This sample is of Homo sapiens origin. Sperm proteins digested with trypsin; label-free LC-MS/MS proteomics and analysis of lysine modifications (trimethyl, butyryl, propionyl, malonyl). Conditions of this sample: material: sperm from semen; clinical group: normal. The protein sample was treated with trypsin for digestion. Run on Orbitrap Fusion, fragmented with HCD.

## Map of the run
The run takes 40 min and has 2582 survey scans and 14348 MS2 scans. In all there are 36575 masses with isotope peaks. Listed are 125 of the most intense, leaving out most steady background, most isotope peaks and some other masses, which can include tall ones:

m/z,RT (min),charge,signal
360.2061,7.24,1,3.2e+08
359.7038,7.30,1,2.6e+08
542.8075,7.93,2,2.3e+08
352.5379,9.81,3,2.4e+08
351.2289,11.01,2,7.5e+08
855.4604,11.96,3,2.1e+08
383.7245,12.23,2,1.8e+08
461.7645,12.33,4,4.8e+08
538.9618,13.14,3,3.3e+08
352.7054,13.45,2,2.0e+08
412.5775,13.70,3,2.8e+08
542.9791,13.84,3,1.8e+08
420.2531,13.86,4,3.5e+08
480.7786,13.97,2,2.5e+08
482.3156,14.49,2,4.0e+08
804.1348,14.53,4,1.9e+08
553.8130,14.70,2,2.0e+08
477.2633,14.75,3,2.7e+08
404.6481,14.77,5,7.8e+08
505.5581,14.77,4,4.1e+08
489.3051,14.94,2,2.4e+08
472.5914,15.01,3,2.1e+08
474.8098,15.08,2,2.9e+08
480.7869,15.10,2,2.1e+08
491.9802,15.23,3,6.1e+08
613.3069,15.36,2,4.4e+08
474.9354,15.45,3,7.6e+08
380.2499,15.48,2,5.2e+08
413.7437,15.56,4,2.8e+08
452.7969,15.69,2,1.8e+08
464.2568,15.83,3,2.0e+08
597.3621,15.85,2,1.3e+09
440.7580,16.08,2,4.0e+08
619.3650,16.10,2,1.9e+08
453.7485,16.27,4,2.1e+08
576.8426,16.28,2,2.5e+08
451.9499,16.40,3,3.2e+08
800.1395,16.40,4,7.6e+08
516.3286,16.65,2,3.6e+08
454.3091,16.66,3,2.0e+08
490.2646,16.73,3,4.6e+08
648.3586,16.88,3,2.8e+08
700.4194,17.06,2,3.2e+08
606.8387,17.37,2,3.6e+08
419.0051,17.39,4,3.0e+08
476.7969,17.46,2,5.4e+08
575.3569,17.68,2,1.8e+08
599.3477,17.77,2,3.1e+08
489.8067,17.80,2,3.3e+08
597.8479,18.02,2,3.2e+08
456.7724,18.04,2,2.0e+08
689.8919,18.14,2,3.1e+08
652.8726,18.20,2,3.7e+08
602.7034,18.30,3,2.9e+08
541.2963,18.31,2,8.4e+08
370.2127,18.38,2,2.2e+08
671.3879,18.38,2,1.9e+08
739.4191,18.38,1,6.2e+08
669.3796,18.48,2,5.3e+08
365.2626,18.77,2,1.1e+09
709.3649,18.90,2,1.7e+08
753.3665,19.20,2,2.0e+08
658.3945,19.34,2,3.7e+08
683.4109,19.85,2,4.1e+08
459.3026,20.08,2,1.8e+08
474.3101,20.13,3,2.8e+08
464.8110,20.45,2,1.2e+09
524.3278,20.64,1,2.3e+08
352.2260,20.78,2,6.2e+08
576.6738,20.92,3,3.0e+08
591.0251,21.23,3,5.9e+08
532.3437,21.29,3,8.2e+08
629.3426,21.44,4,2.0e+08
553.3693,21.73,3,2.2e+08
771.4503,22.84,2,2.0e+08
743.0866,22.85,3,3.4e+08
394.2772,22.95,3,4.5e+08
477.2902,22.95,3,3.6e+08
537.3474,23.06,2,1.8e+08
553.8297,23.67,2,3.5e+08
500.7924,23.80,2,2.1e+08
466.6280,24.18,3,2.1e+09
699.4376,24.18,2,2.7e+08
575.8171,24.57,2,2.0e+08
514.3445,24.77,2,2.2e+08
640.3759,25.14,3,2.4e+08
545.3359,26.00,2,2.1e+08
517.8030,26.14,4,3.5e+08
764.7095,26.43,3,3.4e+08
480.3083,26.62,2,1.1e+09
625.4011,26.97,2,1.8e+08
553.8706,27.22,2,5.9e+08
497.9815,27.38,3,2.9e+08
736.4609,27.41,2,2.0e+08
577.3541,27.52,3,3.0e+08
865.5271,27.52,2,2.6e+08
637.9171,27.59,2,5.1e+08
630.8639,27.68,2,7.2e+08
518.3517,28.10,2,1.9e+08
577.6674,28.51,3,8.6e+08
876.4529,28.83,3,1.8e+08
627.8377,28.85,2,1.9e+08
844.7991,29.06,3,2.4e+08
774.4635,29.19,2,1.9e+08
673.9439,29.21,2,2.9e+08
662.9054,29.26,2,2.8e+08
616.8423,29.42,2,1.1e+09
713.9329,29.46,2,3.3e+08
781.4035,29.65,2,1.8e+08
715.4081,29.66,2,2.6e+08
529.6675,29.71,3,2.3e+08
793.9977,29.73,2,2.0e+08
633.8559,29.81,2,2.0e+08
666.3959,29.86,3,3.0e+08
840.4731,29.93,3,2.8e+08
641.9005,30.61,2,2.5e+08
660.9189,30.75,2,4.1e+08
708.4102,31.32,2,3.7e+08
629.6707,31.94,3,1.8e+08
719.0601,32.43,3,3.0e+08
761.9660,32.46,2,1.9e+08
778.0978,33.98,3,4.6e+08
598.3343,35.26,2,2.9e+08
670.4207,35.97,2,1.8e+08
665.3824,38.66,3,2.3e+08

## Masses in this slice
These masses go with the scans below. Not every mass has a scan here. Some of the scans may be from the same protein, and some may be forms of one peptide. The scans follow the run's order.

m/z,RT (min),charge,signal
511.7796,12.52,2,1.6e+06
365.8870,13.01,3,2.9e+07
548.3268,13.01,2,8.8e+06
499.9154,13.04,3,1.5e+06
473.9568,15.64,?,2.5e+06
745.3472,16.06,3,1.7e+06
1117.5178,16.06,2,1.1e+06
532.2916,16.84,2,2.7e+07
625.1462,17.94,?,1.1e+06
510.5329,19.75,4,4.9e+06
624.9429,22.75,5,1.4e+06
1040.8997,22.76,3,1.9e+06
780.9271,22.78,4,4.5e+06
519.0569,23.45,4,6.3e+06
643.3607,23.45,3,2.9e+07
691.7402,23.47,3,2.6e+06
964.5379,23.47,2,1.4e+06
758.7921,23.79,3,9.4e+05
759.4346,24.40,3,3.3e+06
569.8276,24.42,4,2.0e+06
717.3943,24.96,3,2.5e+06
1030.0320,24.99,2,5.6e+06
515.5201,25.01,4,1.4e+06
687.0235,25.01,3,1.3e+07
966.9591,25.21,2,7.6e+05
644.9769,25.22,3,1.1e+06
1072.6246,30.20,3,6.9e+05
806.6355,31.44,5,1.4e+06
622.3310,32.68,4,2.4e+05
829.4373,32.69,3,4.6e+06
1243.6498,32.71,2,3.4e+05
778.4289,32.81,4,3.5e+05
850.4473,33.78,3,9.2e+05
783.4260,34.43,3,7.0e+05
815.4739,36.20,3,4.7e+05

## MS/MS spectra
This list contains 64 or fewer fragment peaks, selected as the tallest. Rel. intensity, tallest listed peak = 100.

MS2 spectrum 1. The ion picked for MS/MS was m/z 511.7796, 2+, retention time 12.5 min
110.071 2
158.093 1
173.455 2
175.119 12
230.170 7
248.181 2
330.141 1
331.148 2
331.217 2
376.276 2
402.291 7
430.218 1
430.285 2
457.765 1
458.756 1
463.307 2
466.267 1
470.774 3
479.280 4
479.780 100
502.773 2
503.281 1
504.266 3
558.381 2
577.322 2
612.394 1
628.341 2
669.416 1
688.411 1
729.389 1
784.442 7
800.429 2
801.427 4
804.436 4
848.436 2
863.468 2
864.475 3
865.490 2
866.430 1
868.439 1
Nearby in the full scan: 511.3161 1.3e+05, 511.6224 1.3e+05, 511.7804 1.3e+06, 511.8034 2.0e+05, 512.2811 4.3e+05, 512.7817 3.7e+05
Assignments:
y1-NH3+: 158.093
y1+: 175.119
cleaved tag: 230.170
y3-NH3+: 330.141
b1+: 331.217
a2+: 402.291
b2+: 430.285
p-CH4SO++: 479.780
p-H2O++: 502.773
b3+: 577.322
b4-CH4SO+: 612.394
y6-CH4SO+: 628.341
b5-CH4SO+: 669.416
b6-CH4SO+: 784.442
b6+: 848.436
Peptide: (+229.16)-TVM(+15.99)VGDR (secure)
Source protein: Glycerol-3-phosphate phosphatase (PGP, A6NDG6)

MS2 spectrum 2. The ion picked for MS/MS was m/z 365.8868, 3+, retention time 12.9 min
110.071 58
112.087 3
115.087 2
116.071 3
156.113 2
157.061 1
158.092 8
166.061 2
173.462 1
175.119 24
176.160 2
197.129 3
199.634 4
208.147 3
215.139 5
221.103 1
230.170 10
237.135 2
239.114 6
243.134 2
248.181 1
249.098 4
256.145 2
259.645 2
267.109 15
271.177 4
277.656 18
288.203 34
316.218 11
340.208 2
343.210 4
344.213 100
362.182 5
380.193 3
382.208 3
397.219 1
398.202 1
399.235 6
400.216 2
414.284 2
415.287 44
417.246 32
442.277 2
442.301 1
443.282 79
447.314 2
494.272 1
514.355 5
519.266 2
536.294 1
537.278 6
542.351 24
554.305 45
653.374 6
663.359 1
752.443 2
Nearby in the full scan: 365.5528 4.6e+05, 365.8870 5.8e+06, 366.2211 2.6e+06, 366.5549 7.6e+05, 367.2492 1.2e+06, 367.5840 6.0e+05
Assignments:
imm(H): 110.071
imm(R-NH3): 112.087
y1-NH3+: 158.092
y1+: 175.119
internal EL-CO: 215.139
cleaved tag: 230.170
internal VH: 237.135
internal HE-CO: 239.114
internal EL: 243.134
internal HE-H2O: 249.098
internal HE: 267.109
y2-NH3+: 271.177
y4++: 277.656
y2+: 288.203
a1+: 316.218
b4++: 340.208
b1+: 344.213
internal HEL-H2O: 362.182
internal HEL: 380.193
y3-H2O+: 399.235
y3-NH3+: 400.216
a2+: 415.287
y3+: 417.246
b2+: 443.282
a3+: 514.355
y4-H2O+: 536.294
y4-NH3+: 537.278
b3+: 542.351
y4+: 554.305
y5+: 653.374
y6+: 752.443
Peptide: (+229.16)-NVVHELR (secure)
Source protein: Cytoplasmic dynein 1 heavy chain 1 (DYNC1H1, Q14204)

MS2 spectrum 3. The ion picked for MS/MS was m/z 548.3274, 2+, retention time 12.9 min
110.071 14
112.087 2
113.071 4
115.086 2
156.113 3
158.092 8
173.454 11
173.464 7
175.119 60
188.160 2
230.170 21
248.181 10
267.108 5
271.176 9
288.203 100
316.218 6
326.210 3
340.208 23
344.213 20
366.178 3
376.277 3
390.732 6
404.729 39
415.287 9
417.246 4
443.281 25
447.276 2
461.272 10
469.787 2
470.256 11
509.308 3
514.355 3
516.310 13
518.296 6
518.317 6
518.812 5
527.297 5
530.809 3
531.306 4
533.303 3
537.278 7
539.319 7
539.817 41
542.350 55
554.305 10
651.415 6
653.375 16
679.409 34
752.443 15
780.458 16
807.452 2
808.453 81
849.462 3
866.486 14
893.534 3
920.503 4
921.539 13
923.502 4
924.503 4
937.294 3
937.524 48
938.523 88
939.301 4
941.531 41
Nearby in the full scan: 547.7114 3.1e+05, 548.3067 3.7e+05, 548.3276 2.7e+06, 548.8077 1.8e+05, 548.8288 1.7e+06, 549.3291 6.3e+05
The same neutral mass as scan 2, at another charge and at about the same time. Recurring here: that scan's b3+, b4++, y1+, y2+, y3+, y4+, y5+ and y6+.
Assignments:
imm(H): 110.071
imm(R-NH3): 112.087
y1-NH3+: 158.092
y1+: 175.119
cleaved tag: 230.170
internal HE: 267.108
y2-NH3+: 271.176
y2+: 288.203
a1+: 316.218
b4++: 340.208
b1+: 344.213
internal VHE: 366.178
b5++: 404.729
a2+: 415.287
y3+: 417.246
b2+: 443.281
b6++: 461.272
a3+: 514.355
y4-NH3+: 537.278
p-H2O++: 539.319
p-NH3++: 539.817
b3+: 542.350
y4+: 554.305
a4+: 651.415
y5+: 653.375
b4+: 679.409
y6+: 752.443
a5+: 780.458
b5+: 808.453
b6+: 921.539
Peptide: (+229.16)-NVVHELR (secure)
Source protein: Cytoplasmic dynein 1 heavy chain 1 (DYNC1H1, Q14204)

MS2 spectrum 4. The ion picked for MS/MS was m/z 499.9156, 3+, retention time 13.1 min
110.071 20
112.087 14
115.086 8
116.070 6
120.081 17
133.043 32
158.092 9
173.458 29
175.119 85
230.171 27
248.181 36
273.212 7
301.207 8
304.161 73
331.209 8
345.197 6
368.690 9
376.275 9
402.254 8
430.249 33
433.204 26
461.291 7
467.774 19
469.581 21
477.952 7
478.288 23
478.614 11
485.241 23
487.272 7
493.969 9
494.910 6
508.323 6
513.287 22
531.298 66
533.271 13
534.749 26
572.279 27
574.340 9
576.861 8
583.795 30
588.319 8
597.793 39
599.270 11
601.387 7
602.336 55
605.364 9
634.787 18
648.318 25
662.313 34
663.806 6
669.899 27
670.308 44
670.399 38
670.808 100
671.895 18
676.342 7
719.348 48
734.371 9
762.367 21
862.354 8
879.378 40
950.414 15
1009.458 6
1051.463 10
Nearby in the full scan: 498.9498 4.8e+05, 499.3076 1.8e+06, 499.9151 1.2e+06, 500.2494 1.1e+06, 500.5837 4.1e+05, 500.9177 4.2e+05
Assignments:
imm(R-NH3): 112.087
imm(F): 120.081
imm(C(cam)): 133.043
y1-NH3+: 158.092
y1+: 175.119
cleaved tag: 230.171
a1+: 273.212
b1+: 301.207
y2+: 304.161
y5++: 368.690
a2+: 402.254
b2+: 430.249
y3+: 433.204
b3-H2O+: 513.287
b3+: 531.298
b7++: 533.271
y8++: 534.749
y4-NH3+: 572.279
a4+: 574.340
b8++: 597.793
y9++: 599.270
b4+: 602.336
b9++: 662.313
y5-NH3+: 719.348
a5+: 734.371
b5+: 762.367
y6-NH3+: 879.378
y7-NH3+: 950.414
y8-NH3+: 1051.463
Peptide: (+229.16)-AETAC(+57.02)FREER (secure)
Source protein: Serine/threonine-protein kinase MRCK beta (CDC42BPB, Q9Y5S2) (or a close relative)

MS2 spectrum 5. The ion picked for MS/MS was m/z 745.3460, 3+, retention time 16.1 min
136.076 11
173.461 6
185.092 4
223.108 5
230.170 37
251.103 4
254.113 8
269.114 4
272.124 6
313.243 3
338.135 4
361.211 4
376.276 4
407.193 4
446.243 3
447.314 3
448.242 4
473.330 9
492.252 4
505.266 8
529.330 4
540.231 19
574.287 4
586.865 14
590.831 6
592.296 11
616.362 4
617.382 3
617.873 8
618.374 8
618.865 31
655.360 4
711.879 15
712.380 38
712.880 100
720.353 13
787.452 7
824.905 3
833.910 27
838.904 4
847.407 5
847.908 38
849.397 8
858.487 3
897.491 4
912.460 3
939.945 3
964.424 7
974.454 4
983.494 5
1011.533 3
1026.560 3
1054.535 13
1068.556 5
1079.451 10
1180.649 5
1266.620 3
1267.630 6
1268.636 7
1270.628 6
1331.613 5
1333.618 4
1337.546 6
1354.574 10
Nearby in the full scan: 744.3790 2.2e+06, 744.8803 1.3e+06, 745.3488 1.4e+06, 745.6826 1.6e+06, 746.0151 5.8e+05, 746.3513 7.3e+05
Assignments:
imm(Y): 136.076
cleaved tag: 230.170
y2-H2O+: 251.103
internal PSS-H2O: 254.113
y2+: 269.114
internal PSS: 272.124
y3-H2O+: 338.135
b2+: 448.242
b3+: 505.266
internal GNK(+229.16): 529.330
y5+: 540.231
b4-H2O+: 574.287
b4+: 592.296
internal SGNK(+229.16): 616.362
b5+: 720.353
b12-H2O++: 838.904
b12++: 847.908
b6+: 849.397
y6+: 897.491
b14++: 939.945
b7+: 964.424
b15-H2O++: 974.454
y7+: 1011.533
y8+: 1068.556
b8+: 1079.451
b11+: 1337.546
Peptide: (+229.16)-SMGSQEDDSGNK(+229.16)PSSYS (secure)
Source protein: COP9 signalosome complex subunit 3 (COPS3, Q9UNS2)

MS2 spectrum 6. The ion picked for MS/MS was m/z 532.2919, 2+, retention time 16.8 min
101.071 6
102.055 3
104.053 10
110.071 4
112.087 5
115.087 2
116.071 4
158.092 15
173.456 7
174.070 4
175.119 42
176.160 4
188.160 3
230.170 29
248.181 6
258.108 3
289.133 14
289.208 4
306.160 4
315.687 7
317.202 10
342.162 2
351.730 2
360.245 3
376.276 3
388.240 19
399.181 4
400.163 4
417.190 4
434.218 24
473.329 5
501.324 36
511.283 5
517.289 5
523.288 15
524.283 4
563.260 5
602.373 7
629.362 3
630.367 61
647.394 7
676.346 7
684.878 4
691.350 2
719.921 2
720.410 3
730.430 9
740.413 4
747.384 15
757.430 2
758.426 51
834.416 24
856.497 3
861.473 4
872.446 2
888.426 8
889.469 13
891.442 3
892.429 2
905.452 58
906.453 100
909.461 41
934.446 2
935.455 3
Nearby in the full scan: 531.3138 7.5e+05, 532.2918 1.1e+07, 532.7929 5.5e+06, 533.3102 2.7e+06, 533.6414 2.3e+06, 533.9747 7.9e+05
Assignments:
imm(Q): 101.071
imm(E): 102.055
imm(M): 104.053
imm(R-NH3): 112.087
y1-NH3+: 158.092
y1+: 175.119
cleaved tag: 230.170
internal EQ: 258.108
y2-NH3+: 289.133
a1+: 289.208
y2+: 306.160
b1+: 317.202
a2+: 360.245
b2+: 388.240
y3-NH3+: 417.190
y3+: 434.218
a3+: 473.329
b3+: 501.324
p-H2O++: 523.288
y4+: 563.260
a4+: 602.373
b4+: 630.367
y5+: 676.346
a5+: 730.430
b5-H2O+: 740.413
y6+: 747.384
b5+: 758.426
a6+: 861.473
b6-NH3+: 872.446
b6+: 889.469
Peptide: (+229.16)-SALEQMR (secure)
Source protein: Cytoplasmic dynein 1 heavy chain 1 (DYNC1H1, Q14204)

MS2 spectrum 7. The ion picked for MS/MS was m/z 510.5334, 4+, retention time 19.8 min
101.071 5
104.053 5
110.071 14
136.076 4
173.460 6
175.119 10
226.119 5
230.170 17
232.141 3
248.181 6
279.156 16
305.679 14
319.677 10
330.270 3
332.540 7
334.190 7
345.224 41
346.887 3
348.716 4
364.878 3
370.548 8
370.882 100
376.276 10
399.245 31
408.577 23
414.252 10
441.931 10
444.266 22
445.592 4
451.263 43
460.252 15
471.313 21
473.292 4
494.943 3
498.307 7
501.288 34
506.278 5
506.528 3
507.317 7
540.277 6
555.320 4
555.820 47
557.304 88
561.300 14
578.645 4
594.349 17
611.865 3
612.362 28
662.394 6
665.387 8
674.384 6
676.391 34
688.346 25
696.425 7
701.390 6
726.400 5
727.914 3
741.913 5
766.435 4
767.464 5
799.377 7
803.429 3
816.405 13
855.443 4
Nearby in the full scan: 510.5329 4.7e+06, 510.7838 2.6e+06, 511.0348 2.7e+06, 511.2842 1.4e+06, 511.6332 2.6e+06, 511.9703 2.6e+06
Assignments:
imm(Q): 101.071
imm(M): 104.053
imm(H): 110.071
y1+: 175.119
cleaved tag: 230.170
y5++: 279.156
b4++: 319.677
b5+++: 332.540
y3+: 345.224
b6+++: 370.882
b7+++: 408.577
b2+: 444.266
b8+++: 451.263
y4+: 460.252
a3+: 473.292
b9+++: 494.943
b5++: 498.307
b3+: 501.288
p-NH3++++: 506.278
p-NH3++++ 13C: 506.528
y5-NH3+: 540.277
b6++: 555.820
y5+: 557.304
b7++: 612.362
b8++: 676.391
y6+: 688.346
y10++: 701.390
b9++: 741.913
y7-NH3+: 799.377
y7+: 816.405
Peptide: (+229.16)-VDGHK(+229.16)DIQMPDGIR (secure)
Source protein: Cytoplasmic dynein 1 heavy chain 1 (DYNC1H1, Q14204)

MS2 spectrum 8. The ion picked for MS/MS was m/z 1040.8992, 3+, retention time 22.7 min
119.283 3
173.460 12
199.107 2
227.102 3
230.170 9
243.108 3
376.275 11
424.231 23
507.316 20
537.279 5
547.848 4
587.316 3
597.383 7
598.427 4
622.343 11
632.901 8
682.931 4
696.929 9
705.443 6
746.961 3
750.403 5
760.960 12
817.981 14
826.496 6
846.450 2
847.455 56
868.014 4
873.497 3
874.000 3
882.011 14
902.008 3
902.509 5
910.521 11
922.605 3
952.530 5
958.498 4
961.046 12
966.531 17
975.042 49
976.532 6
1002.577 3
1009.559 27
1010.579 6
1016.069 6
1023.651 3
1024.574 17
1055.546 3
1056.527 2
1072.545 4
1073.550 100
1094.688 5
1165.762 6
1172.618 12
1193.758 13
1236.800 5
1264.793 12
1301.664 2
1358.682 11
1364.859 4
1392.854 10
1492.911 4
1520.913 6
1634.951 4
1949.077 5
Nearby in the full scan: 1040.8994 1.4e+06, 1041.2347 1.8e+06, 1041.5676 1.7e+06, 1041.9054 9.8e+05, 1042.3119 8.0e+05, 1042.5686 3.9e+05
Assignments:
internal PE-CO: 199.107
internal PE: 227.102
cleaved tag: 230.170
internal QN: 243.108
y1+: 376.275
y5++: 424.231
y2+: 507.316
y7++: 537.279
b8++: 547.848
b9++: 597.383
b3+: 598.427
y3+: 622.343
b10++: 632.901
b11++: 696.929
y4+: 750.403
b12++: 760.960
b13++: 817.981
y5+: 847.455
b14-NH3++: 873.497
b14-NH3++ 13C: 874.000
b14++: 882.011
b15-NH3++: 902.008
b15-NH3++ 13C: 902.509
b15++: 910.521
b6+: 922.605
b16-NH3++: 966.531
b16++: 975.042
b17-NH3++: 1016.069
b7+: 1023.651
b17++: 1024.574
y7-H2O+: 1055.546
y7-NH3+: 1056.527
y7+: 1073.550
b8+: 1094.688
a9+: 1165.762
y8+: 1172.618
b9+: 1193.758
a10+: 1236.800
b10+: 1264.793
y9+: 1301.664
y10+: 1358.682
a11+: 1364.859
b11+: 1392.854
a12+: 1492.911
b12+: 1520.913
b13+: 1634.951
b16+: 1949.077
Peptide: (+229.16)-VLRPQVTAVAQQNQGEVPEPQDMK(+229.16) (secure)
Source protein: Cytoplasmic dynein 1 heavy chain 1 (DYNC1H1, Q14204)

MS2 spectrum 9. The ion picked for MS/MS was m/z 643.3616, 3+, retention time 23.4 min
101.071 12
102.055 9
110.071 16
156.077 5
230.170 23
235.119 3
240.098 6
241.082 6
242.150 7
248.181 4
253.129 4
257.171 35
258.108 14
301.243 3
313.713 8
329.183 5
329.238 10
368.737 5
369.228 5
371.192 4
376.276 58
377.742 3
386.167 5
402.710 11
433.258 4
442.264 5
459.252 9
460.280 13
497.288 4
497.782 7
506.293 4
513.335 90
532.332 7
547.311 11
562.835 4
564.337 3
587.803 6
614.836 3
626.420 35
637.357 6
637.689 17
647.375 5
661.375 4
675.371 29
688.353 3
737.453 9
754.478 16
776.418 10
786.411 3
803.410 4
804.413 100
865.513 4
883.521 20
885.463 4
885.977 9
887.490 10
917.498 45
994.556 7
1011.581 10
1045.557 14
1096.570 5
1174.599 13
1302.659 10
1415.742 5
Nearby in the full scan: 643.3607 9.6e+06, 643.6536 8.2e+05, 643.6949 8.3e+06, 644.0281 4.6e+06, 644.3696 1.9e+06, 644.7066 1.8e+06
Assignments:
imm(Q): 101.071
imm(E): 102.055
imm(H): 110.071
cleaved tag: 230.170
internal QE-H2O: 240.098
internal IQ: 242.150
y2++: 257.171
internal QE: 258.108
a1+: 301.243
y3++: 313.713
b1+: 329.238
y4-NH3++: 369.228
internal QEI: 371.192
y1+: 376.276
y4++: 377.742
internal QEQ: 386.167
y5-H2O++: 433.258
y5++: 442.264
b2+: 460.280
y6-H2O++: 497.288
y6-NH3++: 497.782
y6++: 506.293
y2+: 513.335
b3+: 547.311
y7++: 562.835
y3+: 626.420
p-H2O+++: 637.357
p-NH3+++: 637.689
a4+: 647.375
b4+: 675.371
y4-NH3+: 737.453
y4+: 754.478
a5+: 776.418
b5+: 804.413
y5-H2O+: 865.513
y5+: 883.521
b6+: 917.498
y6-NH3+: 994.556
y6+: 1011.581
b7+: 1045.557
b8+: 1174.599
b9+: 1302.659
b10+: 1415.742
Peptide: (+229.16)-VMSQEIQEQLHK(+229.16) (secure)
Source protein: Cytoplasmic dynein 1 heavy chain 1 (DYNC1H1, Q14204)

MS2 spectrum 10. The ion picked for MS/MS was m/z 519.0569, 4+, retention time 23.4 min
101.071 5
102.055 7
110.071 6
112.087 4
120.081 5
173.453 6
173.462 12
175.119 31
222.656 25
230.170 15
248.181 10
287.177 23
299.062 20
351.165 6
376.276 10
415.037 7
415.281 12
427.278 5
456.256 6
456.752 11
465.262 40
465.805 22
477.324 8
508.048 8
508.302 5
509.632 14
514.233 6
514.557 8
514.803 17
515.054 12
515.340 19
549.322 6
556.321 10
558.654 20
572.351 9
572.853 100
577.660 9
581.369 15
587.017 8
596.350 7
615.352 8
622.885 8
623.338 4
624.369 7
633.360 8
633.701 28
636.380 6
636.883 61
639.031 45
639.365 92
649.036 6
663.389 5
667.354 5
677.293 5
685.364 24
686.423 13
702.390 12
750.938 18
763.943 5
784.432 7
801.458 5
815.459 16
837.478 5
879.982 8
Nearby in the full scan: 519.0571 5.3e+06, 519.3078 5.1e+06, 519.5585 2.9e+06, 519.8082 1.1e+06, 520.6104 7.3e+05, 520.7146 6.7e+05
Assignments:
imm(Q): 101.071
imm(E): 102.055
imm(R-NH3): 112.087
y1+: 175.119
y3++: 222.656
cleaved tag: 230.170
y4++: 287.177
b3++: 415.281
y3-NH3+: 427.278
y7-H2O++: 456.256
y7-NH3++: 456.752
y7++: 465.262
b4++: 465.805
p-H2O++++: 514.557
p-NH3++++: 514.803
p-NH3++++ 13C: 515.054
b5++: 515.340
y4-NH3+: 556.321
b6++: 572.853
y12+++: 577.660
b12+++: 633.701
b7++: 636.883
y5-NH3+: 685.364
b8++: 686.423
y5+: 702.390
b9++: 750.938
y6-NH3+: 784.432
y6+: 801.458
b10++: 815.459
Peptide: (+229.16)-IK(+229.16)ETVDQVEELRR (secure)
Source protein: Cytoplasmic dynein 1 heavy chain 1 (DYNC1H1, Q14204)

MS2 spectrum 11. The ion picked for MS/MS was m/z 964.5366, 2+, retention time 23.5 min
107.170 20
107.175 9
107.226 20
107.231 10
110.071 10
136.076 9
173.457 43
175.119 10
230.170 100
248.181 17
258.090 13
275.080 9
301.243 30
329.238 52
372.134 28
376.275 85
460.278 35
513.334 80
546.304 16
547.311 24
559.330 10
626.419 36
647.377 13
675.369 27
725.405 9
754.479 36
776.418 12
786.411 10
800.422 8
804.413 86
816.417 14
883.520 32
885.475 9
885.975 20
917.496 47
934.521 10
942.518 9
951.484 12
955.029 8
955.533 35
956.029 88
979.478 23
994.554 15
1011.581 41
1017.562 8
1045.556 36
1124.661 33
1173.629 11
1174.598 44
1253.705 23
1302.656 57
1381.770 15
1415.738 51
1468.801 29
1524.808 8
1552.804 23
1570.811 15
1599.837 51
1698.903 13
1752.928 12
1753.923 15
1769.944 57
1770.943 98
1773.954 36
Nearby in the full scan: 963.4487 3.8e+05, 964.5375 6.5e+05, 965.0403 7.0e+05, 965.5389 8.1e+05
Same neutral mass as scan 9, at another charge and at about the same time. The peaks in common include scan 9's b9+, b10+, y1+, y2+, y3+, y4+, y5+ and y6+.
Assignments:
imm(H): 110.071
cleaved tag: 230.170
a1+: 301.243
b1+: 329.238
y1+: 376.275
b2+: 460.278
y2+: 513.334
b3+: 547.311
y3+: 626.419
a4+: 647.377
b4+: 675.369
y4+: 754.479
a5+: 776.418
y11++: 800.422
b5+: 804.413
y5+: 883.520
b6+: 917.496
p-H2O++: 955.533
p-NH3++: 956.029
y6-NH3+: 994.554
y6+: 1011.581
a7+: 1017.562
b7+: 1045.556
y7+: 1124.661
b8+: 1174.598
y8+: 1253.705
b9+: 1302.656
y9+: 1381.770
b10+: 1415.738
y10+: 1468.801
a11+: 1524.808
b11+: 1552.804
y11+: 1599.837
Peptide: (+229.16)-VMSQEIQEQLHK(+229.16) (secure)
Source protein: Cytoplasmic dynein 1 heavy chain 1 (DYNC1H1, Q14204)

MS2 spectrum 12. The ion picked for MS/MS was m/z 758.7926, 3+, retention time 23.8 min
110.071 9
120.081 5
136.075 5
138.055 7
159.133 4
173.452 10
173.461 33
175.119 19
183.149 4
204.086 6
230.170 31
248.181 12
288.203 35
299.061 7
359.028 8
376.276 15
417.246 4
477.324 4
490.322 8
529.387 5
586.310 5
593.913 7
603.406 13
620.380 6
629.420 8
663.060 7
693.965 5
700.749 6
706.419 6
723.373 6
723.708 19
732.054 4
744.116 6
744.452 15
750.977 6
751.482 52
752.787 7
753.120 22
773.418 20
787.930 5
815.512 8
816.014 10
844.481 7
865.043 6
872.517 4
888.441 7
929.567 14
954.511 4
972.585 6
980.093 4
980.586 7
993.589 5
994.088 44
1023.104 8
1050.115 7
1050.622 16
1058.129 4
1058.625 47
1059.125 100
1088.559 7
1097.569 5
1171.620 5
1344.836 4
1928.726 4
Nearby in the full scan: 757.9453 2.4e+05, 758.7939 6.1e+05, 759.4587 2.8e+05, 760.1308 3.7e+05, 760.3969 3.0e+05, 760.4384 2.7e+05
Assignments:
y1+: 175.119
cleaved tag: 230.170
y2+: 288.203
y3+: 417.246
b3++: 529.387
b4++: 593.913
b6++: 693.965
b7++: 751.482
p-H2O+++: 752.787
p-NH3+++: 753.120
y6+: 773.418
y11++: 787.930
b8++: 815.512
b8++ 13C: 816.014
y12++: 844.481
b9++: 865.043
y7+: 888.441
b10++: 929.567
b11++: 994.088
b12++: 1050.622
y9+: 1088.559
Peptide: (+229.16)-K(+229.16)IK(+229.16)ETVDQVEELR (secure)
Source protein: Cytoplasmic dynein 1 heavy chain 1 (DYNC1H1, Q14204)

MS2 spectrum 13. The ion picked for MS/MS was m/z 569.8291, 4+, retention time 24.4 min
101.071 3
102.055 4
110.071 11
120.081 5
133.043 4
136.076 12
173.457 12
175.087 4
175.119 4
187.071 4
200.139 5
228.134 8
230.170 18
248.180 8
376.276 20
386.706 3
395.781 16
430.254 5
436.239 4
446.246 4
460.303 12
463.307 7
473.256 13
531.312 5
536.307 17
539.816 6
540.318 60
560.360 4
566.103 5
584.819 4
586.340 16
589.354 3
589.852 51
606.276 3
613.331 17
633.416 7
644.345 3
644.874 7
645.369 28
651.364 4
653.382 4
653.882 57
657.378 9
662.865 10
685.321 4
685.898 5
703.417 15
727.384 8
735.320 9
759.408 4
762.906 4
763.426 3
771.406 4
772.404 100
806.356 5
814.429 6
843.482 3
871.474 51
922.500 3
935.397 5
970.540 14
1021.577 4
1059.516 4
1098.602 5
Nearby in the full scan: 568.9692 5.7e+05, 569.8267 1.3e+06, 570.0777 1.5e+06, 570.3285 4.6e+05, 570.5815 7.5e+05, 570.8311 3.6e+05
Assignments:
imm(Q): 101.071
imm(E): 102.055
imm(C(cam)): 133.043
internal AD: 187.071
internal VQ-CO: 200.139
internal VQ: 228.134
cleaved tag: 230.170
y1+: 376.276
y3++: 395.781
y4++: 460.303
b2+: 473.256
y5-H2O++: 531.312
y5++: 540.318
b3+: 586.340
y6++: 589.852
y7-H2O++: 644.874
y7-NH3++: 645.369
y7++: 653.882
b4+: 657.378
y8++: 703.417
b5+: 772.404
a6+: 843.482
b6+: 871.474
b7+: 970.540
b8+: 1098.602
Peptide: (+229.16)-QDLADVVQVC(+57.02)EGK(+229.16)K(+229.16) (secure)
Source protein: Cytoplasmic dynein 1 heavy chain 1 (DYNC1H1, Q14204)

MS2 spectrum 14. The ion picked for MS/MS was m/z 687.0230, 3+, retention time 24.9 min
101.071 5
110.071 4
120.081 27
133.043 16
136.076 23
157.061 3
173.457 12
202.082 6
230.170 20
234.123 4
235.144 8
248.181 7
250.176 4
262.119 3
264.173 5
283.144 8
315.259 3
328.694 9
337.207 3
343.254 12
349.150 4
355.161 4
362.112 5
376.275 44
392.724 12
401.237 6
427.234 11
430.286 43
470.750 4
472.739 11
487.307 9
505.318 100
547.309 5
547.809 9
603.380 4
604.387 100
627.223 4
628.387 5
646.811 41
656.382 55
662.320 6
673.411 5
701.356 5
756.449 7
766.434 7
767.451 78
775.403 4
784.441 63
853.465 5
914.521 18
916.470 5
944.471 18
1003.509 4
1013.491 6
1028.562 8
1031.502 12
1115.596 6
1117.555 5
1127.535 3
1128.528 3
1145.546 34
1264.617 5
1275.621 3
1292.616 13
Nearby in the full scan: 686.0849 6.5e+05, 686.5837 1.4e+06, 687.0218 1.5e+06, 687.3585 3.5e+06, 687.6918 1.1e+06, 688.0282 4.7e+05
Assignments:
imm(Q): 101.071
imm(F): 120.081
imm(C(cam)): 133.043
imm(Y): 136.076
internal SN: 202.082
cleaved tag: 230.170
internal NF-CO: 234.123
internal NF: 262.119
a1+: 315.259
b1+: 343.254
internal SNF: 349.150
internal PEQ: 355.161
internal C(+57.02)SN: 362.112
y1+: 376.275
b2+: 430.286
y2-H2O+: 487.307
y2+: 505.318
y3+: 604.387
a4+: 628.387
b4+: 656.382
a5+: 756.449
b5-H2O+: 766.434
y4+: 767.451
b5+: 784.441
y5+: 914.521
a6+: 916.470
b6+: 944.471
a7+: 1003.509
b7-H2O+: 1013.491
y6+: 1028.562
b7+: 1031.502
y7+: 1115.596
a8+: 1117.555
b8-H2O+: 1127.535
b8-NH3+: 1128.528
b8+: 1145.546
a9+: 1264.617
y8+: 1275.621
b9+: 1292.616
Peptide: (+229.16)-LSPEQC(+57.02)SNFYVEK(+229.16) (secure)
Source protein: Nucleoside diphosphate kinase homolog 5 (NME5, P56597)

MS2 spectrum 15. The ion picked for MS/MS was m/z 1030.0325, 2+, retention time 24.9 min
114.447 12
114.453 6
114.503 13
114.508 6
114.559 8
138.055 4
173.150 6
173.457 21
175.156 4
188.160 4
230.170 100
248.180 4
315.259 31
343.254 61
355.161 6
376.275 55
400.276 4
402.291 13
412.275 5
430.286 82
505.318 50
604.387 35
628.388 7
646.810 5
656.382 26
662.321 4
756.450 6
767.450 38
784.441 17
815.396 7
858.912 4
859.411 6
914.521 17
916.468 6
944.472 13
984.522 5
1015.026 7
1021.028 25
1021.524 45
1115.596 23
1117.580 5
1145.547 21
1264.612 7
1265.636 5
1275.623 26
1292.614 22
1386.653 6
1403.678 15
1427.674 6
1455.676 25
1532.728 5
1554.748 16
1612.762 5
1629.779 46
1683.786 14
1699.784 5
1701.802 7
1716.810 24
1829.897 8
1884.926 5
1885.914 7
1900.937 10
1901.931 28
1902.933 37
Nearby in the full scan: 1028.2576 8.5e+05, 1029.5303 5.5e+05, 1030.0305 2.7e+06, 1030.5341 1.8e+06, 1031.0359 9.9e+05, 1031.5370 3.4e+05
Same neutral mass as scan 14, in a different charge state and at about the same time. The peaks in common include scan 14's b9+, y1+, y2+, y3+, y4+, y5+, y7+ and y8+.
Assignments:
cleaved tag: 230.170
a1+: 315.259
b1+: 343.254
internal PEQ: 355.161
y1+: 376.275
a2+: 402.291
b2-H2O+: 412.275
b2+: 430.286
y2+: 505.318
y3+: 604.387
a4+: 628.388
b4+: 656.382
a5+: 756.450
y4+: 767.450
b5+: 784.441
y11++: 815.396
y12++: 858.912
y12++ 13C: 859.411
y5+: 914.521
b6+: 944.472
p-H2O++: 1021.028
p-NH3++: 1021.524
y7+: 1115.596
b8+: 1145.547
a9+: 1264.612
y8+: 1275.623
b9+: 1292.614
y9-NH3+: 1386.653
y9+: 1403.678
a10+: 1427.674
b10+: 1455.676
y10+: 1532.728
b11+: 1554.748
y11-NH3+: 1612.762
y11+: 1629.779
b12+: 1683.786
y12-NH3+: 1699.784
y12+: 1716.810
Peptide: (+229.16)-LSPEQC(+57.02)SNFYVEK(+229.16) (secure)
Source protein: Nucleoside diphosphate kinase homolog 5 (NME5, P56597)

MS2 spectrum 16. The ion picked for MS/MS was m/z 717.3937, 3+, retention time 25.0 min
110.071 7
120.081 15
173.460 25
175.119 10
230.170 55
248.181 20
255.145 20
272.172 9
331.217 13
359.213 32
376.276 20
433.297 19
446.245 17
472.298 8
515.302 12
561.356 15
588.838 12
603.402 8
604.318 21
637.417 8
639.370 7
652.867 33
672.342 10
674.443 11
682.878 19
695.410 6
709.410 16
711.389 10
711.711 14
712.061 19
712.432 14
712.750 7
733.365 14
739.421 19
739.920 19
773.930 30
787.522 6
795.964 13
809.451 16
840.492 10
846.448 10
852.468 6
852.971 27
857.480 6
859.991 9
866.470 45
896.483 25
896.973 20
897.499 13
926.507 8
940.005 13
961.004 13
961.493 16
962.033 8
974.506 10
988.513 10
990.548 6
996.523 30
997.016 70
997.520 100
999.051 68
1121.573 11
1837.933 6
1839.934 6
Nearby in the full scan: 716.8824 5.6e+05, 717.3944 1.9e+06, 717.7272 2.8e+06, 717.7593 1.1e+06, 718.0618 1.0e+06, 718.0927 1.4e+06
Assignments:
imm(F): 120.081
y1+: 175.119
cleaved tag: 230.170
y2-NH3+: 255.145
y2+: 272.172
a1+: 331.217
b1+: 359.213
b2+: 446.245
b5++: 515.302
b6++: 588.838
y5+: 604.318
b7++: 652.867
b4+: 672.342
b8++: 709.410
p-H2O+++: 711.389
y6+: 733.365
y10++: 739.920
b9++: 773.930
b10++: 809.451
y7+: 846.448
y12++: 852.971
b11++: 866.470
y13++: 896.483
b12++: 940.005
y8+: 974.506
y9+: 1121.573
Peptide: (+229.16)-ESPEK(+229.16)FQIEANFPR (secure)
Source protein: FAS-associated factor 2 (FAF2, Q96CS3)

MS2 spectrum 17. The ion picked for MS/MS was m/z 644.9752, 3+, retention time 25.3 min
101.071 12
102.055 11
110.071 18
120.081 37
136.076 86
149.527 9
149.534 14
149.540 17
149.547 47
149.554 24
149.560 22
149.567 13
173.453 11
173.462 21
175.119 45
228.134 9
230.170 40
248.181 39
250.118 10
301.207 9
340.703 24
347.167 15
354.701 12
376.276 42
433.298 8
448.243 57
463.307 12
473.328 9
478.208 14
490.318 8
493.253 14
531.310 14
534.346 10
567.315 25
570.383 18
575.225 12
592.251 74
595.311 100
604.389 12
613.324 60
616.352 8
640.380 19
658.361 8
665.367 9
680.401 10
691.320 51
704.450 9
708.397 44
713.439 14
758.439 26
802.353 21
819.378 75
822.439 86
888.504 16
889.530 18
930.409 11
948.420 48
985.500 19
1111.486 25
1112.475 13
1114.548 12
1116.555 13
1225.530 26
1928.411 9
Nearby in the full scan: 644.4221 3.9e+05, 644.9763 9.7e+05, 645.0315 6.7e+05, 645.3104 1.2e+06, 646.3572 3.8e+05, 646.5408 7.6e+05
Assignments:
imm(Q): 101.071
imm(E): 102.055
imm(F): 120.081
imm(Y): 136.076
y1+: 175.119
internal IN: 228.134
cleaved tag: 230.170
b1+: 301.207
y3+: 347.167
b2+: 448.243
y4+: 478.208
b3-CH4SO+: 531.310
a3+: 567.315
y5-NH3+: 575.225
y5+: 592.251
b3+: 595.311
a4+: 680.401
y6+: 691.320
b4+: 708.397
b5-CH4SO+: 758.439
y7-NH3+: 802.353
y7+: 819.378
b5+: 822.439
y8-H2O+: 930.409
y8+: 948.420
b6+: 985.500
y9+: 1111.486
b7+: 1114.548
y10+: 1225.530
Peptide: (+229.16)-AM(+15.99)FINYEQVNMGDR (secure)
Source protein: Leucine carboxyl methyltransferase 1 (LCMT1, Q9UIC8)

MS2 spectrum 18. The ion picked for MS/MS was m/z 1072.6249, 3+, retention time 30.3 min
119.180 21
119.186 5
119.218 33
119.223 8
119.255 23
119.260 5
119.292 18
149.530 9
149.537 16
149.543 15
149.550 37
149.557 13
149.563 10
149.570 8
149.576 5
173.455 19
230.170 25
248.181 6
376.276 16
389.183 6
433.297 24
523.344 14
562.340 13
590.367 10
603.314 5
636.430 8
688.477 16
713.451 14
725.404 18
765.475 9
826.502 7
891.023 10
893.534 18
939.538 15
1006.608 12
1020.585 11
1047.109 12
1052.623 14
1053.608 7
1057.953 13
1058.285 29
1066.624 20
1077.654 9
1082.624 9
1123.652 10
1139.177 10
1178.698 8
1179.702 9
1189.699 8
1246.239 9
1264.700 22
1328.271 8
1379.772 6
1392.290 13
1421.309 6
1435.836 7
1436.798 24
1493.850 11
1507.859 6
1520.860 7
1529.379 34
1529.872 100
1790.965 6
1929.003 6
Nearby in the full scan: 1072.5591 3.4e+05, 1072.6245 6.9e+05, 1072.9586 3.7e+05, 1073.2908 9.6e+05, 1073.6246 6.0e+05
Assignments:
cleaved tag: 230.170
y1+: 376.276
y2+: 433.297
y3+: 562.340
b2+: 688.477
b9++: 713.451
y4+: 725.404
b11++: 826.502
b12++: 891.023
y6+: 939.538
b15++: 1047.109
y7+: 1052.623
p-H2O+++: 1066.624
b16++: 1082.624
y8+: 1123.652
b17++: 1139.177
b18++: 1189.699
b19++: 1246.239
y21++: 1264.700
b21++: 1392.290
y11+: 1435.836
y14+: 1790.965
Peptide: (+229.16)-TK(+229.16)PVTGNLRPEEALQALTIYEGK(+229.16) (secure)
Source protein: Cytoplasmic dynein 1 heavy chain 1 (DYNC1H1, Q14204)

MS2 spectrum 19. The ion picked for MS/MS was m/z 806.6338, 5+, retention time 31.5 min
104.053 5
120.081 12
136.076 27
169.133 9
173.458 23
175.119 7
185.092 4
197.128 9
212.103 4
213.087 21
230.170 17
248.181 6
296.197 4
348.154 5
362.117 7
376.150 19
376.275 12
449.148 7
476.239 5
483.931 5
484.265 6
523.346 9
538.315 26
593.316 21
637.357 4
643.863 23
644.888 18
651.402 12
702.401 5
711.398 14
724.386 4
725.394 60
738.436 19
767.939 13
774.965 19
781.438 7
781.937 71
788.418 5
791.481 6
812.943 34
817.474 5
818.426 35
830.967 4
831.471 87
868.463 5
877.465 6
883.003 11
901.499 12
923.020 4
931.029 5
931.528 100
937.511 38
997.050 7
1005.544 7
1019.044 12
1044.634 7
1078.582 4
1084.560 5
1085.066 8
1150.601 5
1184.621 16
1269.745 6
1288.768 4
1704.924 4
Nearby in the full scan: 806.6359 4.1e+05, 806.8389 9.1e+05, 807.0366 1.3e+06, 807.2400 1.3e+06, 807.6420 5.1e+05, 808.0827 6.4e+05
Assignments:
imm(M): 104.053
imm(Y): 136.076
internal VP-CO: 169.133
y1+: 175.119
internal PS: 185.092
internal VP: 197.128
internal PN: 212.103
internal PD: 213.087
cleaved tag: 230.170
internal PVV: 296.197
internal PDY: 376.150
b2+: 476.239
b5++: 538.315
y5+: 593.316
b7++: 643.863
y9++: 644.888
y10++: 702.401
b8++: 725.394
b9++: 781.937
y7+: 818.426
b10++: 831.471
y13++: 883.003
y14-NH3++: 923.020
b12++: 937.511
y15++: 997.050
b13++: 1019.044
y16++: 1078.582
b14++: 1084.560
b14++ 13C: 1085.066
y18++: 1184.621
y9+: 1288.768
Peptide: (+229.16)-MDLEK(+229.16)PNYIVPDYMPVVYDK(+229.16)LPQPPSHR (secure)
Source protein: Cytoplasmic dynein 1 heavy chain 1 (DYNC1H1, Q14204)

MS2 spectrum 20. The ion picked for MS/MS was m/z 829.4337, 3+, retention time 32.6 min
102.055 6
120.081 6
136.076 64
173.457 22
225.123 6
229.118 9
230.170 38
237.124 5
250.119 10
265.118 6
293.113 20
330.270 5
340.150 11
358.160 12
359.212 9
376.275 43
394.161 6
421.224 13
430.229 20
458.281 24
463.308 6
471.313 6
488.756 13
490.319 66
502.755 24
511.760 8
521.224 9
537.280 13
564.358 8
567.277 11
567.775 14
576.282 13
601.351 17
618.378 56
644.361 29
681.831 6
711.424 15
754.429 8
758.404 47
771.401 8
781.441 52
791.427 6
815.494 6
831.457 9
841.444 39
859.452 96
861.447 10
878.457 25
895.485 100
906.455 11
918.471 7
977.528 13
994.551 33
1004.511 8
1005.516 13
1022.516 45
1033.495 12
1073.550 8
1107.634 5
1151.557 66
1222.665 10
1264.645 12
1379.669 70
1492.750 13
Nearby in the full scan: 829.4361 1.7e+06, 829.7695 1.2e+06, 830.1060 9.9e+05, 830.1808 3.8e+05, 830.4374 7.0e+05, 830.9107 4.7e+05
Assignments:
imm(E): 102.055
imm(Y): 136.076
internal LD: 229.118
cleaved tag: 230.170
internal TY-CO: 237.124
internal TY: 265.118
internal YE: 293.113
internal ELD-H2O: 340.150
internal ELD: 358.160
b1+: 359.212
y1+: 376.275
internal TYE: 394.161
b2+: 458.281
y2+: 490.319
internal YELD: 521.224
y3-NH3+: 601.351
y3+: 618.378
b3+: 644.361
b4+: 758.404
y4+: 781.441
a5+: 831.457
b5-H2O+: 841.444
b5+: 859.452
y5-NH3+: 878.457
y5+: 895.485
y6-NH3+: 977.528
y6+: 994.551
b6-H2O+: 1004.511
b6+: 1022.516
y7+: 1107.634
b7+: 1151.557
y8+: 1222.665
b8+: 1264.645
b9+: 1379.669
b10+: 1492.750
Peptide: (+229.16)-EVWNTYELDLVNYQNK(+229.16) (secure)
Source protein: Cytoplasmic dynein 1 heavy chain 1 (DYNC1H1, Q14204)

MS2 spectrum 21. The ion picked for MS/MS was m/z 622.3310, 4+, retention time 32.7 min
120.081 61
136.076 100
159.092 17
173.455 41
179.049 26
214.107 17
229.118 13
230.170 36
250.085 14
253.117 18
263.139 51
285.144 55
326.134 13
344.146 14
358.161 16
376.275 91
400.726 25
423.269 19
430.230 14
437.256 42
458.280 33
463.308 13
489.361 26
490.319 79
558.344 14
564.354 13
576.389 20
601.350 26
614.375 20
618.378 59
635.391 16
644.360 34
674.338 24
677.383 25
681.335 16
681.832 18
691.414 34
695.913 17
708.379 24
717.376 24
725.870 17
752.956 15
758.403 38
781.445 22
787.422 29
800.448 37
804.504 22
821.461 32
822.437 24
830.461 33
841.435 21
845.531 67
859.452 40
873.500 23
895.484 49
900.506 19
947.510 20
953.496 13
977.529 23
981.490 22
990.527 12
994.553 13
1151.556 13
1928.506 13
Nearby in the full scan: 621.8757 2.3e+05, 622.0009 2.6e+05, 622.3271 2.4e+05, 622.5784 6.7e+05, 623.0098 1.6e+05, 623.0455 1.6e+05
Same neutral mass as scan 20, at another charge and at about the same time. The peaks in common include that scan's b5+, b7+, y1+, y2+, y3+, y4+, y5+ and y6+.
Assignments:
imm(Y): 136.076
imm(W): 159.092
cleaved tag: 230.170
internal ELD: 358.161
y1+: 376.275
b2+: 458.280
y2+: 490.319
y3-NH3+: 601.350
y3+: 618.378
b3+: 644.360
b4+: 758.403
y4+: 781.445
b5-H2O+: 841.435
b5+: 859.452
y5+: 895.484
y6-NH3+: 977.529
y6+: 994.553
b7+: 1151.556
Peptide: (+229.16)-EVWNTYELDLVNYQNK(+229.16) (secure)
Source protein: Cytoplasmic dynein 1 heavy chain 1 (DYNC1H1, Q14204)

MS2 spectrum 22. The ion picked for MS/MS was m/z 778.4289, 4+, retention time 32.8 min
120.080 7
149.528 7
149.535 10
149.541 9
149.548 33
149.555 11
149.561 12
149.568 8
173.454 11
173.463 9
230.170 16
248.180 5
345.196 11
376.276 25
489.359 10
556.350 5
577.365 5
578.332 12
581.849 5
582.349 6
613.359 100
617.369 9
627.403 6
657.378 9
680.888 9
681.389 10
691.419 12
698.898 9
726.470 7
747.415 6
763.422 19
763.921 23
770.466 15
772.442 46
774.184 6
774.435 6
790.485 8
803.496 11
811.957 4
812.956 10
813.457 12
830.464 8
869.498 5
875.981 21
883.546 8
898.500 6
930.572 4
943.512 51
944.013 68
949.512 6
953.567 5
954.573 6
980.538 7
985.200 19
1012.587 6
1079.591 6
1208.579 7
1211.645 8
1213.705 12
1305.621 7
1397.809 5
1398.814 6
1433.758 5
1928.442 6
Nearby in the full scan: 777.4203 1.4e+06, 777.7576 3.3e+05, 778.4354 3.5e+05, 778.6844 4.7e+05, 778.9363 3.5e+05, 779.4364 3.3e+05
Assignments:
imm(F): 120.080
cleaved tag: 230.170
b9++: 613.359
b4+: 627.403
y9++: 680.888
y9++ 13C: 681.389
b5+: 726.470
p-NH3++++: 774.184
p-NH3++++ 13C: 774.435
y12++: 830.464
b14++: 875.981
y6+: 930.572
y14++: 943.512
y14++ 13C: 944.013
b15++: 949.512
y8+: 1213.705
Peptide: (+229.16)-NGLLVIRDDPEGLEFPWGPK(+229.16)PFR (probable)
Source protein: Nucleoredoxin (NXN, Q6DKJ4)

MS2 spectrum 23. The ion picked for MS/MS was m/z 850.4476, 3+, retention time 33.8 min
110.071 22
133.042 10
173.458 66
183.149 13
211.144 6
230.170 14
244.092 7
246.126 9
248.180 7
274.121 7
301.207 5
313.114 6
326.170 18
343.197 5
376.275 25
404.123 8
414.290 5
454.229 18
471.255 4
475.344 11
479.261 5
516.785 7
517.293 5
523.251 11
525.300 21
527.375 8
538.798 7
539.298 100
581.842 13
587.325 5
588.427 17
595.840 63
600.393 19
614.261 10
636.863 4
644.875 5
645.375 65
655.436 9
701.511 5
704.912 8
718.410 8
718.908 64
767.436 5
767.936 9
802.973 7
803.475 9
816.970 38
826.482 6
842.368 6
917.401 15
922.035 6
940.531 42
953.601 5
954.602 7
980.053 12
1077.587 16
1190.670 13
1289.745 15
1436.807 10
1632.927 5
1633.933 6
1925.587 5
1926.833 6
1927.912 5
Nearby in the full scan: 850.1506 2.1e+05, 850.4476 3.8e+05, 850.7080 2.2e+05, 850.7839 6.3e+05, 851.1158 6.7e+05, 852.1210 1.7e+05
Assignments:
imm(H): 110.071
imm(C(cam)): 133.042
internal LP-CO: 183.149
internal LP: 211.144
cleaved tag: 230.170
internal EN: 244.092
internal C(+57.02)I-CO: 246.126
internal C(+57.02)I: 274.121
internal PID: 326.170
internal DQC(+57.02): 404.123
internal LPEN: 454.229
b8++: 539.298
b9-NH3++: 587.325
b9++: 595.840
b4+: 600.393
internal PIDQC(+57.02): 614.261
b10-NH3++: 636.863
b10++: 645.375
b11++: 718.908
b12++: 767.436
b12++ 13C: 767.936
b13++: 816.970
b6+: 826.482
y8+: 917.401
b15++: 922.035
b7+: 940.531
b8+: 1077.587
b9+: 1190.670
b10+: 1289.745
b11+: 1436.807
b13+: 1632.927
b13+ 13C: 1633.933
Peptide: (+229.16)-SLGLPENHIVFPVPIDQC(+57.02)IDG (secure)
Source protein: Neutrophil gelatinase-associated lipocalin (LCN2, P80188)
Probably mixed in: (+229.16)-AILQQLGLNSTC(+57.02)DDSILVK(+229.16), charge 3, m/z 849.48; its peaks: y1+ 376.275, b2+ 414.290, y2+ 475.344, b3+ 527.375, y3+ 588.427, b4+ 655.436, y4+ 701.511, b7+ 953.601

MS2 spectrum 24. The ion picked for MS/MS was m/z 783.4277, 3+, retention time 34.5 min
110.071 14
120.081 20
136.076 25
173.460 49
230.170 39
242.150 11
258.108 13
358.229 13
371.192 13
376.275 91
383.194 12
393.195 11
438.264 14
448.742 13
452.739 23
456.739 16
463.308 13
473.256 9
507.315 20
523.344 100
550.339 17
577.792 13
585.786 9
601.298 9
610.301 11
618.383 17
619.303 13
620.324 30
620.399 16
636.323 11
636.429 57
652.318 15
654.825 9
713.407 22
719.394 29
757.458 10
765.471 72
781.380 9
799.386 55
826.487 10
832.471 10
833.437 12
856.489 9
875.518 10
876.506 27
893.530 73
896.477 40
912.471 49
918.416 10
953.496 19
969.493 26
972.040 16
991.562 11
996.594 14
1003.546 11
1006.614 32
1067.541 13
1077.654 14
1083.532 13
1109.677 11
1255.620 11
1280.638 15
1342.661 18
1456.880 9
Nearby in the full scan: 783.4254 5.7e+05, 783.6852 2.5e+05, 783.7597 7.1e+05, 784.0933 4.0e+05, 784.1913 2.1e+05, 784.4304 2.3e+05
Assignments:
imm(F): 120.081
cleaved tag: 230.170
internal IQ: 242.150
internal QE: 258.108
internal IQE: 371.192
y1+: 376.275
y5-H2O++: 438.264
y2+: 523.344
y3+: 636.429
b4+: 652.318
y4+: 765.471
b5-H2O+: 781.380
b5+: 799.386
y5-H2O+: 875.518
y5-NH3+: 876.506
y5+: 893.530
b6+: 912.471
b7+: 969.493
y6+: 1006.614
y7+: 1077.654
b8+: 1083.532
b11+: 1342.661
Peptide: (+229.16)-M(+15.99)SSTFIGNSTAIQELFK(+229.16) (secure)
Source protein: Tubulin beta-3 chain (TUBB3, Q13509)

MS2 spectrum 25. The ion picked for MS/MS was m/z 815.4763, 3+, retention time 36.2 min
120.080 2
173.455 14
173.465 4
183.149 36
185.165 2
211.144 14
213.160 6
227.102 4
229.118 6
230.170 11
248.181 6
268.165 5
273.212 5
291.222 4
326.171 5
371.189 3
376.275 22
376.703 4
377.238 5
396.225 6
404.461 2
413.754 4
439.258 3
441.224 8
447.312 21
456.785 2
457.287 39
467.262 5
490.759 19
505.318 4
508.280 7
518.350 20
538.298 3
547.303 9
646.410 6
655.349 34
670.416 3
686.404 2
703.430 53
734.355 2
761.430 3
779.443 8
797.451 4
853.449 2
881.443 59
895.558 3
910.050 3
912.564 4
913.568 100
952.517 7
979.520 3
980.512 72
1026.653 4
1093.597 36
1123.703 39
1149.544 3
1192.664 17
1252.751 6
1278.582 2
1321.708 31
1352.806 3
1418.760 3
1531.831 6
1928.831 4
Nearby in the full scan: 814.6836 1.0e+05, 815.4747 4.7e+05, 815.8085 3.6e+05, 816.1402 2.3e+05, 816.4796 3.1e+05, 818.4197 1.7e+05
Assignments:
imm(F): 120.080
internal PI-CO: 183.149
internal VI-CO: 185.165
internal PI: 211.144
internal VI: 213.160
internal PE: 227.102
internal EV: 229.118
cleaved tag: 230.170
internal PIG: 268.165
internal PEV: 326.171
y1+: 376.275
b1+: 377.238
internal PIGQ: 396.225
internal PEVI: 439.258
y2+: 447.312
y7++: 457.287
internal PIGQA: 467.262
y8-NH3++: 505.318
b2+: 508.280
y3+: 518.350
internal PIGQAA: 538.298
y4+: 646.410
b3+: 655.349
y5-NH3+: 686.404
y5+: 703.430
a5+: 853.449
b5+: 881.443
y7+: 913.568
a6+: 952.517
b6+: 980.512
y8+: 1026.653
b7+: 1093.597
y9+: 1123.703
b8+: 1192.664
y10+: 1252.751
b9+: 1321.708
b10+: 1418.760
b11+: 1531.831
Peptide: (+229.16)-FMFPEVIVEPIPIGQAAK(+229.16) (secure)
Source protein: Nucleoside diphosphate kinase homolog 5 (NME5, P56597)

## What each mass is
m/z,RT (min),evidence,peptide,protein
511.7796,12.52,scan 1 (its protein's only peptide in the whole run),(+229.16)-TVM(+15.99)VGDR,PGP (rests on one peptide)
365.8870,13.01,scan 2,(+229.16)-NVVHELR,DYNC1H1
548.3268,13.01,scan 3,(+229.16)-NVVHELR,DYNC1H1
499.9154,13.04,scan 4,(+229.16)-AETAC(+57.02)FREER,CDC42BPB (or a close relative)
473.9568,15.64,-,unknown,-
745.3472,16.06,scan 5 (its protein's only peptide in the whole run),(+229.16)-SMGSQEDDSGNK(+229.16)PSSYS,COPS3 (rests on one peptide)
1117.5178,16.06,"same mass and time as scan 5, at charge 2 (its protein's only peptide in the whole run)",(+229.16)-SMGSQEDDSGNK(+229.16)PSSYS,COPS3 (rests on one peptide)
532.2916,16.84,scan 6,(+229.16)-SALEQMR,DYNC1H1
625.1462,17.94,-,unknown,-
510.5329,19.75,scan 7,(+229.16)-VDGHK(+229.16)DIQMPDGIR,DYNC1H1
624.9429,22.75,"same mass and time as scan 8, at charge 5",(+229.16)-VLRPQVTAVAQQNQGEVPEPQDMK(+229.16),DYNC1H1
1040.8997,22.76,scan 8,(+229.16)-VLRPQVTAVAQQNQGEVPEPQDMK(+229.16),DYNC1H1
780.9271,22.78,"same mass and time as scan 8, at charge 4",(+229.16)-VLRPQVTAVAQQNQGEVPEPQDMK(+229.16),DYNC1H1
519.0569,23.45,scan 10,(+229.16)-IK(+229.16)ETVDQVEELRR,DYNC1H1
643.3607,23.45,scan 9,(+229.16)-VMSQEIQEQLHK(+229.16),DYNC1H1
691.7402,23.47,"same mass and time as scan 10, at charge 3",(+229.16)-IK(+229.16)ETVDQVEELRR,DYNC1H1
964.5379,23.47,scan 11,(+229.16)-VMSQEIQEQLHK(+229.16),DYNC1H1
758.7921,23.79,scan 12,(+229.16)-K(+229.16)IK(+229.16)ETVDQVEELR,DYNC1H1
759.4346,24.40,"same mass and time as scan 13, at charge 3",(+229.16)-QDLADVVQVC(+57.02)EGK(+229.16)K(+229.16),DYNC1H1
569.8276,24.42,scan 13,(+229.16)-QDLADVVQVC(+57.02)EGK(+229.16)K(+229.16),DYNC1H1
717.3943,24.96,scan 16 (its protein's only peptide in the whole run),(+229.16)-ESPEK(+229.16)FQIEANFPR,FAF2 (rests on one peptide)
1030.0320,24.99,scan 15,(+229.16)-LSPEQC(+57.02)SNFYVEK(+229.16),NME5
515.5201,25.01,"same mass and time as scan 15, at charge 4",(+229.16)-LSPEQC(+57.02)SNFYVEK(+229.16),NME5
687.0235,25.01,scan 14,(+229.16)-LSPEQC(+57.02)SNFYVEK(+229.16),NME5
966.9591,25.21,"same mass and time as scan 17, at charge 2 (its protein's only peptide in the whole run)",(+229.16)-AM(+15.99)FINYEQVNMGDR,LCMT1 (rests on one peptide)
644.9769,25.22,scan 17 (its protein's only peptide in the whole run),(+229.16)-AM(+15.99)FINYEQVNMGDR,LCMT1 (rests on one peptide)
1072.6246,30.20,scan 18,(+229.16)-TK(+229.16)PVTGNLRPEEALQALTIYEGK(+229.16),DYNC1H1
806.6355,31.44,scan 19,(+229.16)-MDLEK(+229.16)PNYIVPDYMPVVYDK(+229.16)LPQPPSHR,DYNC1H1
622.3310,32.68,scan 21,(+229.16)-EVWNTYELDLVNYQNK(+229.16),DYNC1H1
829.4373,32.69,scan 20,(+229.16)-EVWNTYELDLVNYQNK(+229.16),DYNC1H1
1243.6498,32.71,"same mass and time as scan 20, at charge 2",(+229.16)-EVWNTYELDLVNYQNK(+229.16),DYNC1H1
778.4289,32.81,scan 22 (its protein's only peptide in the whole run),(+229.16)-NGLLVIRDDPEGLEFPWGPK(+229.16)PFR,NXN (rests on one peptide)
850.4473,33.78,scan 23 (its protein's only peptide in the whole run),(+229.16)-SLGLPENHIVFPVPIDQC(+57.02)IDG,LCN2 (rests on one peptide)
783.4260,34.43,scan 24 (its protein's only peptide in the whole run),(+229.16)-M(+15.99)SSTFIGNSTAIQELFK(+229.16),TUBB3 (rests on one peptide)
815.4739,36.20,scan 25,(+229.16)-FMFPEVIVEPIPIGQAAK(+229.16),NME5

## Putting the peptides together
- Scans 2, 3, 6, 7, 8, 9, 10, 11, 12, 13, 18, 19, 20 and 21: 11 peptides of Cytoplasmic dynein 1 heavy chain 1 (DYNC1H1, Q14204). These scans cover residues 60-66, 483-506, 957-963, 1264-1286, 1468-1483, 3113-3140, 3207-3220, 3255-3266, 4288-4301 and 4429-4442 of its 4646 residues.
- Scans 14, 15 and 25: 2 peptides of Nucleoside diphosphate kinase homolog 5 (NME5, P56597). These scans cover residues 49-61 and 141-158 of its 212 residues.